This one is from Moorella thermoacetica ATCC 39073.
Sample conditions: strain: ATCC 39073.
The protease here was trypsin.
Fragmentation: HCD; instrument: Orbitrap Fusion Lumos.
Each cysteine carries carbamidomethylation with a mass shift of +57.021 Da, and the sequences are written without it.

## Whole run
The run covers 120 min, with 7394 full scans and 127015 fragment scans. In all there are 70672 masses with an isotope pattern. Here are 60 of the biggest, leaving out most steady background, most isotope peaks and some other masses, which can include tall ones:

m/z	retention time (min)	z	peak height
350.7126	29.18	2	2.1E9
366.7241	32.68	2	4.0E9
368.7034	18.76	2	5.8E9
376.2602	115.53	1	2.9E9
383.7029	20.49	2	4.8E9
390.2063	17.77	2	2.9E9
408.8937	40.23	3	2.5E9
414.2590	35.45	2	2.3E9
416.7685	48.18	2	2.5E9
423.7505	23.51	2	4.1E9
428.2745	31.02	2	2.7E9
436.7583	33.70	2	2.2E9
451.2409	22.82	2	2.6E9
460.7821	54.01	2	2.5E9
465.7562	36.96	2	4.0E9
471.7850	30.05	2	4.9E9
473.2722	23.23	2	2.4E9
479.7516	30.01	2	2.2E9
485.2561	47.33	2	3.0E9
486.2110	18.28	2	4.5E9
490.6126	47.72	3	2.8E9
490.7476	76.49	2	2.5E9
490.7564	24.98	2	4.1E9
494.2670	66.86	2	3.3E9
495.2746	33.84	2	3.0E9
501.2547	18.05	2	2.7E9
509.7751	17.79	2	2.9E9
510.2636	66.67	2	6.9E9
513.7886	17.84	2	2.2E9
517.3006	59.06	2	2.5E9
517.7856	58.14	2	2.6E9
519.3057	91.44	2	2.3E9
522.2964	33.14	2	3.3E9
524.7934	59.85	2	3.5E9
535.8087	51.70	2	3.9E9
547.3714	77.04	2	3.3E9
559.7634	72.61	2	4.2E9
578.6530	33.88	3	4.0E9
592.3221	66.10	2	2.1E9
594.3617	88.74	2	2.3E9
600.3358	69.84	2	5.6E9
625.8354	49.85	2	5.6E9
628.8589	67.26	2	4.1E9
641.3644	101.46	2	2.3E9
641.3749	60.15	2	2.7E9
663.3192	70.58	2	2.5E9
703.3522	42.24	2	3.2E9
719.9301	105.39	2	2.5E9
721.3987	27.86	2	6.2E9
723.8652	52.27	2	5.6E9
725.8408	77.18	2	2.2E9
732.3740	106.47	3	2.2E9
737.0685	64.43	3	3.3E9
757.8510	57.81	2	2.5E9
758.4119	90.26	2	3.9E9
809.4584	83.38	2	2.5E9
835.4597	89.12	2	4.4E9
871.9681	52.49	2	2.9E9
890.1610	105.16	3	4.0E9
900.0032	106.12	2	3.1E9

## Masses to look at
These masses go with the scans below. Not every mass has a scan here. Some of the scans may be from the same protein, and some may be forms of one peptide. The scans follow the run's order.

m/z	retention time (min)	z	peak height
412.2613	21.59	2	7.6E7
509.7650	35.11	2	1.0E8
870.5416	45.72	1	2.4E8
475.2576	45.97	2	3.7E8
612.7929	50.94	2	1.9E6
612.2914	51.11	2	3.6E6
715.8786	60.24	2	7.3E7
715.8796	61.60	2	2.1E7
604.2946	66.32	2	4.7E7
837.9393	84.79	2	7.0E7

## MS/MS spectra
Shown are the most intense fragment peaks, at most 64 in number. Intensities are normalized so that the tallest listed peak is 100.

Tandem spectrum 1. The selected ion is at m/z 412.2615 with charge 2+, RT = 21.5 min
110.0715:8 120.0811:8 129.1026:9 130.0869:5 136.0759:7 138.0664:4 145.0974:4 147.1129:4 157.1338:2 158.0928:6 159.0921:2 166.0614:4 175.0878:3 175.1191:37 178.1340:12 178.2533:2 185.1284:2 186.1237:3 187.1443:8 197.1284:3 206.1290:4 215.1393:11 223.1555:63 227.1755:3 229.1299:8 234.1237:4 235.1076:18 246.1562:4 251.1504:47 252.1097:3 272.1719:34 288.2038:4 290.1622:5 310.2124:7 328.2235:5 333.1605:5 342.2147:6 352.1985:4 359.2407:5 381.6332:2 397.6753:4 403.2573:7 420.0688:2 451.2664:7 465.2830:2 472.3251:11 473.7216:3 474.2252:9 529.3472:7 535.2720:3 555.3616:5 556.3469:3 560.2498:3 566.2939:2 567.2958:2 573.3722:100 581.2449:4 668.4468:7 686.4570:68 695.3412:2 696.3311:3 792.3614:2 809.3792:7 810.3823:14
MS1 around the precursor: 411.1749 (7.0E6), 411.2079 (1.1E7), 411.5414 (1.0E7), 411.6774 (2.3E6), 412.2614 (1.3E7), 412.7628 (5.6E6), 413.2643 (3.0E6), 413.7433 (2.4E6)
Fragment annotation: [(175.1191, "y1"), (246.1562, "y2"), (359.2407, "y3"), (472.3251, "y4"), (573.3722, "y5"), (686.4570, "y6"), (251.1504, "b2"), (352.1985, "b3"), (465.2830, "b4"), (158.0928, "y1-NH3"), (229.1299, "y2-NH3"), (342.2147, "y3-NH3"), (555.3616, "y5-H2O"), (556.3469, "y5-NH3"), (668.4468, "y6-H2O"), (223.1555, "a2"), (403.2573, "parent-H2O 2+"), (157.1338, "IA-CO internal"), (185.1284, "IA internal"), (187.1443, "LT-CO internal"), (197.1284, "LT-H2O internal"), (215.1393, "LT internal"), (227.1755, "LI internal"), (310.2124, "LTL-H2O internal"), (328.2235, "LTL internal"), (110.0715, "imm H")]
Peptide call: HLTLIAR
Probability correct: 0.99
Source protein: Shikimate/quinate 5-dehydrogenase (Moth_0150, Q2RM51)
Likely co-fragmented peptide: ATLHNEDYIR (3+), giving y2 288.2038, y3 451.2664, y4 566.2939, y5 695.3412, y6 809.3792

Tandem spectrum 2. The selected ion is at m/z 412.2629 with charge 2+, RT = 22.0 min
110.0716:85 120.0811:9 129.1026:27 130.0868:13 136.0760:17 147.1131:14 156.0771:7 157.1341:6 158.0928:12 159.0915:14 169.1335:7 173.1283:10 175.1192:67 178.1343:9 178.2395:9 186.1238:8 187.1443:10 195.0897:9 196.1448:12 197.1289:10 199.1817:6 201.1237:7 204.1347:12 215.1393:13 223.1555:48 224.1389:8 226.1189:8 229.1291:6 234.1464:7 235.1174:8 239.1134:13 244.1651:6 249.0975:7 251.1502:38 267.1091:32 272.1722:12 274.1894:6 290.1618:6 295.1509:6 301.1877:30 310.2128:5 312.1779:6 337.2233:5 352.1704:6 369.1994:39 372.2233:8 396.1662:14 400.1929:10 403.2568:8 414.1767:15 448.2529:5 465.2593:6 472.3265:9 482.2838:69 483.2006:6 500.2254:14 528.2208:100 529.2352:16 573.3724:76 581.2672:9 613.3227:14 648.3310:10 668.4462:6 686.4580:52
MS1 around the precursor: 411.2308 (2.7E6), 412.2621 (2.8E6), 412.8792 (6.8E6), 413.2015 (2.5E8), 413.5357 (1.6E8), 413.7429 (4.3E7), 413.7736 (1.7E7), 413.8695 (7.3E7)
The same precursor as scan 1 and at about the same time. Recurring here: scan 1's b2, y1, y4, y5 and y6.
Fragment annotation: [(175.1192, "y1"), (472.3265, "y4"), (573.3724, "y5"), (686.4580, "y6"), (251.1502, "b2"), (158.0928, "y1-NH3"), (229.1291, "y2-NH3"), (668.4462, "y6-H2O"), (224.1389, "b4-H2O 2+"), (223.1555, "a2"), (403.2568, "parent-H2O 2+"), (110.0716, "imm H")]
Peptide call: HLTLIAR
Probability correct: 0.99
Source protein: Shikimate/quinate 5-dehydrogenase (Moth_0150, Q2RM51)
Likely co-fragmented peptide: HEFNPMLGHR (3+), giving b2 267.1091, y2 312.1779, y3 369.1994, b3 414.1767, y4 482.2838, b4 528.2208, y5 613.3227

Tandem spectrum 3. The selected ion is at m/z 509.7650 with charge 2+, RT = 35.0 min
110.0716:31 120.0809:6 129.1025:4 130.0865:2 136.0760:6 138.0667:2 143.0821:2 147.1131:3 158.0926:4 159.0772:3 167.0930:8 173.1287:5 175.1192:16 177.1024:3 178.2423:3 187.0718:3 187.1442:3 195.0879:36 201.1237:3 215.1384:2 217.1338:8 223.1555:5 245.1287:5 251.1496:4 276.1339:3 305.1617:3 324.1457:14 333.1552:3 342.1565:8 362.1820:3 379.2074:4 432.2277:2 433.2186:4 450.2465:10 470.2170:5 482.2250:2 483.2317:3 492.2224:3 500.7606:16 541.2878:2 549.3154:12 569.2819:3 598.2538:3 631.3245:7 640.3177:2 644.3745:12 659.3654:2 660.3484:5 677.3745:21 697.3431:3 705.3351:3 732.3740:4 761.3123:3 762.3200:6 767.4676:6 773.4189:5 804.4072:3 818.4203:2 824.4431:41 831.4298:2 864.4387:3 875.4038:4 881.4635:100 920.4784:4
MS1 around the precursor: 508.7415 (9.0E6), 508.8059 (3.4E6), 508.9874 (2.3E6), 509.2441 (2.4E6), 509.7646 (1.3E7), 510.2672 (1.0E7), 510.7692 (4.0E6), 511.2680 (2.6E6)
Fragment annotation: [(175.1192, "y1"), (379.2074, "y3"), (450.2465, "y4"), (549.3154, "y5"), (677.3745, "y6"), (824.4431, "y7"), (881.4635, "y8"), (195.0879, "b2"), (342.1565, "b3"), (470.2170, "b4"), (569.2819, "b5"), (640.3177, "b6"), (697.3431, "b7"), (158.0926, "y1-NH3"), (305.1617, "y2-NH3"), (362.1820, "y3-NH3"), (433.2186, "y4-NH3"), (660.3484, "y6-NH3"), (864.4387, "y8-NH3"), (324.1457, "b3-H2O"), (167.0930, "a2"), (541.2878, "a5"), (500.7606, "parent-H2O 2+"), (276.1339, "FQ internal"), (333.1552, "GFQ internal"), (432.2277, "GFQV internal"), (110.0716, "imm H"), (120.0809, "imm F")]
Peptide call: HGFQVAGFR
Probability correct: 0.99
Source protein: Shikimate/quinate 5-dehydrogenase (Moth_0150, Q2RM51)

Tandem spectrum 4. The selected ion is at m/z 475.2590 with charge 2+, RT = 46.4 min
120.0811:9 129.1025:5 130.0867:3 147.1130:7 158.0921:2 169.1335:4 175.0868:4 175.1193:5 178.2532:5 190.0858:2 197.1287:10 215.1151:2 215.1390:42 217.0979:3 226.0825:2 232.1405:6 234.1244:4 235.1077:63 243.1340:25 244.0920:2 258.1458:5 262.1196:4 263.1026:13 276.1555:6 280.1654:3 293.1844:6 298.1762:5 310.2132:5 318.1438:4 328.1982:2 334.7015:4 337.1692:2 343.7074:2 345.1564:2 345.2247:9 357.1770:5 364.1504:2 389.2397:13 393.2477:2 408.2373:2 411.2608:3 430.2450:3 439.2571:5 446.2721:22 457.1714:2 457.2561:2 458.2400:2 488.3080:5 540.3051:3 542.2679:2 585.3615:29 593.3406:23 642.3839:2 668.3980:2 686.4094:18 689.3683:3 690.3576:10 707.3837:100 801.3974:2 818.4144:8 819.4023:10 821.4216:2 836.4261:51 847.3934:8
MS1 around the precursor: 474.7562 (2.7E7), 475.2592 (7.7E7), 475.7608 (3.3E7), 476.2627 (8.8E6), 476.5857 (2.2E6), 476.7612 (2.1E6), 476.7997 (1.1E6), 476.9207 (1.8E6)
Fragment annotation: [(175.1193, "y1"), (232.1405, "y2"), (345.2247, "y3"), (446.2721, "y4"), (593.3406, "y5"), (707.3837, "y6"), (836.4261, "y7"), (243.1340, "b2"), (357.1770, "b3"), (158.0921, "y1-NH3"), (215.1151, "y2-NH3"), (328.1982, "y3-NH3"), (689.3683, "y6-H2O"), (690.3576, "y6-NH3"), (818.4144, "y7-H2O"), (819.4023, "y7-NH3"), (215.1390, "a2"), (226.0825, "EN-H2O internal"), (234.1244, "NF-CO internal"), (244.0920, "EN internal"), (262.1196, "NF internal"), (120.0811, "imm F")]
Peptide call: IENFTLGR
Probability correct: 0.99
Source protein: Shikimate/quinate 5-dehydrogenase (Moth_0150, Q2RM51)
Likely co-fragmented peptide: DFTPVIEK (2+), giving y1 147.1130, b2 263.1026, y2 276.1555, b3 364.1504, y3 389.2397, y4 488.3080, y5 585.3615, y6 686.4094

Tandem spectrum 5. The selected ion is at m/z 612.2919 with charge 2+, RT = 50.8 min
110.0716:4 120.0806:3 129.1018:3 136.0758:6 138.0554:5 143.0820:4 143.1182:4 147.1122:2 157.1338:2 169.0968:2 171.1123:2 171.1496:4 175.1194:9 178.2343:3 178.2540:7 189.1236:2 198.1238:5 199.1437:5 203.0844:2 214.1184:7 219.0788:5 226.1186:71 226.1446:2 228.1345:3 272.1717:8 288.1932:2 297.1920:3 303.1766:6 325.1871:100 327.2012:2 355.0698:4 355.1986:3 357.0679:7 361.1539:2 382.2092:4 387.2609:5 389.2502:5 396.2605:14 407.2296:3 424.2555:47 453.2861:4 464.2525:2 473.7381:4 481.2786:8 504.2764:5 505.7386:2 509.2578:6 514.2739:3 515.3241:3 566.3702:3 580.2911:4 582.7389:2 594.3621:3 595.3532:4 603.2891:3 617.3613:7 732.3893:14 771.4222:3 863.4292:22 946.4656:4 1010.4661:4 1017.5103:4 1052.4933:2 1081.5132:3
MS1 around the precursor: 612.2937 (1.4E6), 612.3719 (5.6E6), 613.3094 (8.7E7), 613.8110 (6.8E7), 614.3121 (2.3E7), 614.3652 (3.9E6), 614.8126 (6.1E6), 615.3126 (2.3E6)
Fragment annotation: [(175.1194, "y1"), (389.2502, "y3"), (504.2764, "y4"), (617.3613, "y5"), (732.3893, "y6"), (863.4292, "y7"), (1010.4661, "y8"), (505.7386, "y8 2+"), (1081.5132, "y9"), (143.0820, "b2"), (214.1184, "b3"), (361.1539, "b4"), (946.4656, "y8-CH4SO"), (473.7381, "y8-CH4SO 2+"), (1017.5103, "y9-CH4SO"), (580.2911, "parent-CH4SO 2+"), (603.2891, "parent-H2O 2+")]
Peptide call: AAAM[Oxidation]MDIDLTR
Probability correct: 0.99
Source protein: Shikimate/quinate 5-dehydrogenase (Moth_0150, Q2RM51)

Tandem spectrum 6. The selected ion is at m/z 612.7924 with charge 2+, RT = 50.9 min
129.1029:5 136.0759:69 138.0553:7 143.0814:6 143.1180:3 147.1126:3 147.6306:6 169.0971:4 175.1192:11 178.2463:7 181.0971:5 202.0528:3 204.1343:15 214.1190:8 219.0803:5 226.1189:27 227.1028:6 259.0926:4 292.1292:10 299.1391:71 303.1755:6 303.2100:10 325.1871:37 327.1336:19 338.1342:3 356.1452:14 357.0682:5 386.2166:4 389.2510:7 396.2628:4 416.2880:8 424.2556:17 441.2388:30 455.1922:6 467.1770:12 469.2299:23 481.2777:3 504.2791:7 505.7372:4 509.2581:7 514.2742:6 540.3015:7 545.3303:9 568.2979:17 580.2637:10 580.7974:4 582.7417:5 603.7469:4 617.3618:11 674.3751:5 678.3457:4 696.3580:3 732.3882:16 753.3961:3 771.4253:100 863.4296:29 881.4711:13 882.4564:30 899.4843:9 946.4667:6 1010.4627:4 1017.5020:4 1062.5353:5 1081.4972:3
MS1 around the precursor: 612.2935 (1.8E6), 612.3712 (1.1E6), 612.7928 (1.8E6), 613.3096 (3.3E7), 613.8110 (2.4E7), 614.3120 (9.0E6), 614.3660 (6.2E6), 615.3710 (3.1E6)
Fragment annotation: [(175.1192, "y1"), (389.2510, "y3"), (504.2791, "y4"), (617.3618, "y5"), (732.3882, "y6"), (863.4296, "y7"), (1010.4627, "y8"), (505.7372, "y8 2+"), (1081.4972, "y9"), (143.0814, "b2"), (214.1190, "b3"), (946.4667, "y8-CH4SO"), (1017.5020, "y9-CH4SO")]
Peptide call: AAAM[Oxidation]MDIDLTR at M+1
Probability correct: 0.90
Source protein: Shikimate/quinate 5-dehydrogenase (Moth_0150, Q2RM51)

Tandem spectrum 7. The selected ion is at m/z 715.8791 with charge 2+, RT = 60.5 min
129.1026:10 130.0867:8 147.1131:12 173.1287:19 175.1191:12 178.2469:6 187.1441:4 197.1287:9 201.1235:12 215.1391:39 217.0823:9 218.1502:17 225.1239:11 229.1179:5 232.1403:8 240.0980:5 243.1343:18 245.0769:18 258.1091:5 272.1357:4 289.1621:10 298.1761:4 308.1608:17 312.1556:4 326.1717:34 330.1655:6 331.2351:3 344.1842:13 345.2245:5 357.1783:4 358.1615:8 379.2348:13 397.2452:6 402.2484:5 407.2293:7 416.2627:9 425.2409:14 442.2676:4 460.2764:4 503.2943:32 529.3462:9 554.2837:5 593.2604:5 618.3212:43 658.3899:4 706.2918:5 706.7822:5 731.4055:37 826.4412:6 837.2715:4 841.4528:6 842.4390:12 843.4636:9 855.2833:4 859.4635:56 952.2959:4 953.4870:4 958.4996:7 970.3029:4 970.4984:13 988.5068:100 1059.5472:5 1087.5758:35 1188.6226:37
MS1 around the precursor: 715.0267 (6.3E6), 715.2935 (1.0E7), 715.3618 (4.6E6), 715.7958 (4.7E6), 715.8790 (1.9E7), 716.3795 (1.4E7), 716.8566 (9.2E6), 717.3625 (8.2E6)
Fragment annotation: [(175.1191, "y1"), (289.1621, "y2"), (402.2484, "y3"), (503.2943, "y4"), (618.3212, "y5"), (731.4055, "y6"), (859.4635, "y7"), (988.5068, "y8"), (1087.5758, "y9"), (1188.6226, "y10"), (243.1343, "b2"), (344.1842, "b3"), (272.1357, "y2-NH3"), (841.4528, "y7-H2O"), (842.4390, "y7-NH3"), (970.4984, "y8-H2O"), (225.1239, "b2-H2O"), (326.1717, "b3-H2O"), (425.2409, "b4-H2O"), (554.2837, "b5-H2O"), (215.1391, "a2"), (173.1287, "TV-CO internal"), (201.1235, "TV internal"), (217.0823, "DT internal"), (229.1179, "VE internal"), (240.0980, "EQ-H2O internal"), (258.1091, "EQ internal"), (312.1556, "TVE-H2O internal"), (330.1655, "TVE internal"), (357.1783, "VEQ internal")]
Peptide call: ELTVEQIDTINR
Probability correct: 0.99
Source protein: Shikimate/quinate 5-dehydrogenase (Moth_0150, Q2RM51)
Likely co-fragmented peptide: VSAGQTIADGPSTDQGELALGR (3+), giving y2 232.1403, y3 345.2245, y4 416.2627, y5 529.3462, y6 658.3899, y8 843.4636, y9 958.4996, y10 1059.5472

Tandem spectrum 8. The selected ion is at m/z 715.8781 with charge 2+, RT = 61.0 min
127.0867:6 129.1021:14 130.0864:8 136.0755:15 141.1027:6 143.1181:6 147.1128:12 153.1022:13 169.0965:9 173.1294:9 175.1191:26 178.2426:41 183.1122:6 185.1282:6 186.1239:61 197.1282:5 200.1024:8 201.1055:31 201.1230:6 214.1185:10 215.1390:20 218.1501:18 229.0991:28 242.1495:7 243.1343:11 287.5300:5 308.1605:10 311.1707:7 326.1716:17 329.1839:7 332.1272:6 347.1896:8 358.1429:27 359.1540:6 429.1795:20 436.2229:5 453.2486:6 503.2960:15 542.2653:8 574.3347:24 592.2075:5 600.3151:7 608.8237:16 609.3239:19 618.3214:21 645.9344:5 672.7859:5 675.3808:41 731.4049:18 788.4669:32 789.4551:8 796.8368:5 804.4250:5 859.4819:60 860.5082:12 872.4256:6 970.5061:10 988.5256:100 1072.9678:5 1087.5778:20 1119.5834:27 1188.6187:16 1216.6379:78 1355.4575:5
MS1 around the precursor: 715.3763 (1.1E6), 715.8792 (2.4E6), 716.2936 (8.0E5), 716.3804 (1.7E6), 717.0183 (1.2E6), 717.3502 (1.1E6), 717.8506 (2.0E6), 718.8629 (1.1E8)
The same precursor as scan 7. Recurring here: that scan's b2, y1, y4, y5, y6, y9 and y10.
Fragment annotation: [(175.1191, "y1"), (503.2960, "y4"), (618.3214, "y5"), (731.4049, "y6"), (1087.5778, "y9"), (1188.6187, "y10"), (243.1343, "b2"), (600.3151, "y5-H2O"), (326.1716, "b3-H2O"), (215.1390, "a2")]
Peptide call: ELTVEQIDTINR
Probability correct: 0.99
Source protein: Shikimate/quinate 5-dehydrogenase (Moth_0150, Q2RM51)
Likely co-fragmented peptide: NVPMEALTGQTIR (2+), giving b2 214.1185, b3 311.1707, y5 574.3347, y6 675.3808, y7 788.4669, y10 1119.5834, y11 1216.6379

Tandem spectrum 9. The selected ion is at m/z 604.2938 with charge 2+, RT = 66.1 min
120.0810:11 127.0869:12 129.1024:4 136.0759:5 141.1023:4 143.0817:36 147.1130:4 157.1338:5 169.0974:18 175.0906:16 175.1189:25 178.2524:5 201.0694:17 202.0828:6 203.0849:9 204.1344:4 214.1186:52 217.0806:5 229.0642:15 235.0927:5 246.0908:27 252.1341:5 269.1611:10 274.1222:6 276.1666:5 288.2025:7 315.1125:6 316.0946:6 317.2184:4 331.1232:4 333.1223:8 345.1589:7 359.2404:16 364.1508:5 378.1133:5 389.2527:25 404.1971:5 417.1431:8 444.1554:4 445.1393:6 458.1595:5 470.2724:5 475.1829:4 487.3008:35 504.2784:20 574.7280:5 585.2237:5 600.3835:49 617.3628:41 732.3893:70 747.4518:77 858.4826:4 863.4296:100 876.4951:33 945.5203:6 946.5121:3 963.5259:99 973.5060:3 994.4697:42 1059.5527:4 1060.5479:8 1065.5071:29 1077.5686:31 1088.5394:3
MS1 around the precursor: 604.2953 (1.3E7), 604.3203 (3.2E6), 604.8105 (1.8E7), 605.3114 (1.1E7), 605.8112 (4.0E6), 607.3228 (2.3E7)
Relative to scan 5, this peptide measures about 16.00 Da lighter. Recurring here: that scan's b2, b3, y1, y3, y4, y5, y6 and y7. Shifted by that mass: scan 5's b4 to 345.1589, y8 to 994.4697, y9 to 1065.5071.
Fragment annotation: [(175.1189, "y1"), (276.1666, "y2"), (389.2527, "y3"), (504.2784, "y4"), (617.3628, "y5"), (732.3893, "y6"), (863.4296, "y7"), (994.4697, "y8"), (1065.5071, "y9"), (143.0817, "b2"), (214.1186, "b3"), (345.1589, "b4"), (175.0906, "AM-CO internal"), (203.0849, "AM internal"), (274.1222, "AAM internal"), (378.1133, "MMD internal"), (475.1829, "MDID internal")]
Peptide call: AAAMMDIDLTR
Probability correct: 0.99
Source protein: Shikimate/quinate 5-dehydrogenase (Moth_0150, Q2RM51)
Likely co-fragmented peptide: MNSEFIQALR (2+), giving b2 246.0908, y2 288.2025, b3 333.1223, y3 359.2404, y4 487.3008, y5 600.3835, y6 747.4518, y7 876.4951, y8 963.5259, y9 1077.5686

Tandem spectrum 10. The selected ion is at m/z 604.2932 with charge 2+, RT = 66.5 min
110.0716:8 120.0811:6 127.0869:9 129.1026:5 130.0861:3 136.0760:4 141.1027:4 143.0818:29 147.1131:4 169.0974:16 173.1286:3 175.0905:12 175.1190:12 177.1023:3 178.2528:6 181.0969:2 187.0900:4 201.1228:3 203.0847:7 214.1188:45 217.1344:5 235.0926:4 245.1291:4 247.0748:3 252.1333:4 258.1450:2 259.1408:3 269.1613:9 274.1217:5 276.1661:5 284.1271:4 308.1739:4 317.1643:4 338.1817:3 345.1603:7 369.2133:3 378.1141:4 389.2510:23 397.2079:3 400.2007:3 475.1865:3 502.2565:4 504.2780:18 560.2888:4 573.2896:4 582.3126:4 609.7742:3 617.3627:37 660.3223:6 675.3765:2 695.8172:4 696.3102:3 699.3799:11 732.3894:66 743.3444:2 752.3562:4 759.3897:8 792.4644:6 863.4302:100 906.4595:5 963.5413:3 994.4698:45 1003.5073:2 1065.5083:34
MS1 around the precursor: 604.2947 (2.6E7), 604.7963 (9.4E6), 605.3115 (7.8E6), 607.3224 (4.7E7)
The same precursor as scan 9 and at about the same time. Recurring here: scan 9's y2, y3, y4, y5, y6, y7, y8 and y9.
Fragment annotation: [(175.1190, "y1"), (276.1661, "y2"), (389.2510, "y3"), (504.2780, "y4"), (617.3627, "y5"), (732.3894, "y6"), (863.4302, "y7"), (994.4698, "y8"), (1065.5083, "y9"), (143.0818, "b2"), (214.1188, "b3"), (345.1603, "b4"), (259.1408, "y2-NH3"), (317.1643, "a4"), (175.0905, "AM-CO internal"), (203.0847, "AM internal"), (247.0748, "MD internal"), (274.1217, "AAM internal"), (378.1141, "MMD internal"), (475.1865, "MDID internal")]
Peptide call: AAAMMDIDLTR
Probability correct: 0.99
Source protein: Shikimate/quinate 5-dehydrogenase (Moth_0150, Q2RM51)

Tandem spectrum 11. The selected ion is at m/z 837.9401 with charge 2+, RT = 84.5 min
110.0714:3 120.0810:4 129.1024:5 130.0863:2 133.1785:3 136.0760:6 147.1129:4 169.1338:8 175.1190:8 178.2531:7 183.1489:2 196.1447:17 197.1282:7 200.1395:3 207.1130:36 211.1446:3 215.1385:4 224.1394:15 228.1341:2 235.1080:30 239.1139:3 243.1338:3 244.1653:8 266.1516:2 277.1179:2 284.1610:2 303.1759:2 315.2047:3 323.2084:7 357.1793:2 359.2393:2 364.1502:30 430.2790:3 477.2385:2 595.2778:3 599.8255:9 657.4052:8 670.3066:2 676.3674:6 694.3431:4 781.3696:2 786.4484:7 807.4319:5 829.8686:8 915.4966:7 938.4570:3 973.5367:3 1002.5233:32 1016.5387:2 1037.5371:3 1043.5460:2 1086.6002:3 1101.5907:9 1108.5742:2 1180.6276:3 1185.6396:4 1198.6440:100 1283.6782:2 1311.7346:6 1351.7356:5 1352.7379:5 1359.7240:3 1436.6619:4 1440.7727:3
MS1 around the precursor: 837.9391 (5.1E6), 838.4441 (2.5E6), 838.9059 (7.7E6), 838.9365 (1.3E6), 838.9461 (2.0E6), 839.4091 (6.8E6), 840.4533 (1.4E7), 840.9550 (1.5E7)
Fragment annotation: [(175.1190, "y1"), (359.2393, "y3"), (430.2790, "y4"), (657.4052, "y6"), (786.4484, "y7"), (915.4966, "y8"), (1002.5233, "y9"), (1101.5907, "y10"), (1198.6440, "y11"), (599.8255, "y11 2+"), (1311.7346, "y12"), (1440.7727, "y13"), (235.1080, "b2"), (364.1502, "b3"), (477.2385, "b4"), (1180.6276, "y11-H2O"), (207.1130, "a2"), (169.1338, "PV-CO internal"), (183.1489, "LP-CO internal"), (197.1282, "PV internal"), (200.1395, "QV-CO internal"), (211.1446, "LP internal"), (215.1385, "EL-CO internal"), (228.1341, "QV internal"), (243.1338, "EL internal"), (266.1516, "PVS-H2O internal"), (277.1179, "FE internal"), (284.1610, "PVS internal"), (357.1793, "EQV internal"), (670.3066, "PVSEEQ internal"), (120.0810, "imm F")]
Peptide call: SFELPVSEEQVAAIR
Probability correct: 0.99
Source protein: Shikimate/quinate 5-dehydrogenase (Moth_0150, Q2RM51)

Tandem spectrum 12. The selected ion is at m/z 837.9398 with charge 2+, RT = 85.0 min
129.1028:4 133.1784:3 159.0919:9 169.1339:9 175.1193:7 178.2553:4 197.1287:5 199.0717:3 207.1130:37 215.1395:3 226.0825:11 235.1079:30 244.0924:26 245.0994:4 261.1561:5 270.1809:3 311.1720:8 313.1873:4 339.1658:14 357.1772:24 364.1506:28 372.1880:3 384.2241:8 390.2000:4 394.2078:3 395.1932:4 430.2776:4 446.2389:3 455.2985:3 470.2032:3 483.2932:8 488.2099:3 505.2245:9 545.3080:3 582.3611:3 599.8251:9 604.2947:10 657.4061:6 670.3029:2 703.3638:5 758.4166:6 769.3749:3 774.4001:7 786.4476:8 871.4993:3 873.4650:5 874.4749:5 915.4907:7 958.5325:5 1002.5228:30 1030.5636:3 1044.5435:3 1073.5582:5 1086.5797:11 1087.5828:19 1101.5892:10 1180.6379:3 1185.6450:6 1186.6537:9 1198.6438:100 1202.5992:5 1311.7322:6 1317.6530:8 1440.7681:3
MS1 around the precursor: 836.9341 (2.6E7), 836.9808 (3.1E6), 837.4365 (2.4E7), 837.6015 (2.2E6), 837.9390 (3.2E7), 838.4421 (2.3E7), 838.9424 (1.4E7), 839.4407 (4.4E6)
The same precursor as scan 11. The peaks in common include that scan's y7, y8, y9, y10, y11, y11 2+, y12 and y13.
Fragment annotation: [(175.1193, "y1"), (430.2776, "y4"), (657.4061, "y6"), (786.4476, "y7"), (915.4907, "y8"), (1002.5228, "y9"), (1101.5892, "y10"), (1198.6438, "y11"), (599.8251, "y11 2+"), (1311.7322, "y12"), (1440.7681, "y13"), (235.1079, "b2"), (364.1506, "b3"), (1180.6379, "y11-H2O"), (207.1130, "a2"), (169.1339, "PV-CO internal"), (197.1287, "PV internal"), (670.3029, "PVSEEQ internal")]
Peptide call: SFELPVSEEQVAAIR
Probability correct: 0.99
Source protein: Shikimate/quinate 5-dehydrogenase (Moth_0150, Q2RM51)
Likely co-fragmented peptide: ENLMVGGVVAVVDENK (2+), giving b2 244.0924, y2 261.1561, b3 357.1772, y3 390.2000, y4 505.2245, y5 604.2947, y6 703.3638, y7 774.4001, y8 873.4650, y11 1086.5797, y12 1185.6450

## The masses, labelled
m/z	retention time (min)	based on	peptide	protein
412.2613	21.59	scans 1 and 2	HLTLIAR	Shikimate/quinate 5-dehydrogenase (Q2RM51)
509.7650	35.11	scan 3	HGFQVAGFR	Shikimate/quinate 5-dehydrogenase (Q2RM51)
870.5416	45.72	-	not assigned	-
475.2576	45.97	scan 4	IENFTLGR	Shikimate/quinate 5-dehydrogenase (Q2RM51)
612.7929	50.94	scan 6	AAAM[Oxidation]MDIDLTR at M+1	Shikimate/quinate 5-dehydrogenase (Q2RM51)
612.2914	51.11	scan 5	AAAM[Oxidation]MDIDLTR	Shikimate/quinate 5-dehydrogenase (Q2RM51)
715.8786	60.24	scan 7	ELTVEQIDTINR	Shikimate/quinate 5-dehydrogenase (Q2RM51)
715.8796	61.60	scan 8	ELTVEQIDTINR	Shikimate/quinate 5-dehydrogenase (Q2RM51)
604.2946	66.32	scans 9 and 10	AAAMMDIDLTR	Shikimate/quinate 5-dehydrogenase (Q2RM51)
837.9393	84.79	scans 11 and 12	SFELPVSEEQVAAIR	Shikimate/quinate 5-dehydrogenase (Q2RM51)

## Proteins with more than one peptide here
- Scans 1, 2, 3, 4, 5, 6, 7, 8, 9, 10, 11 and 12: 6 peptides of Shikimate/quinate 5-dehydrogenase (Moth_0150, Q2RM51). These scans cover residues 139-149, 175-181, 302-321 and 326-349 of its 360 residues.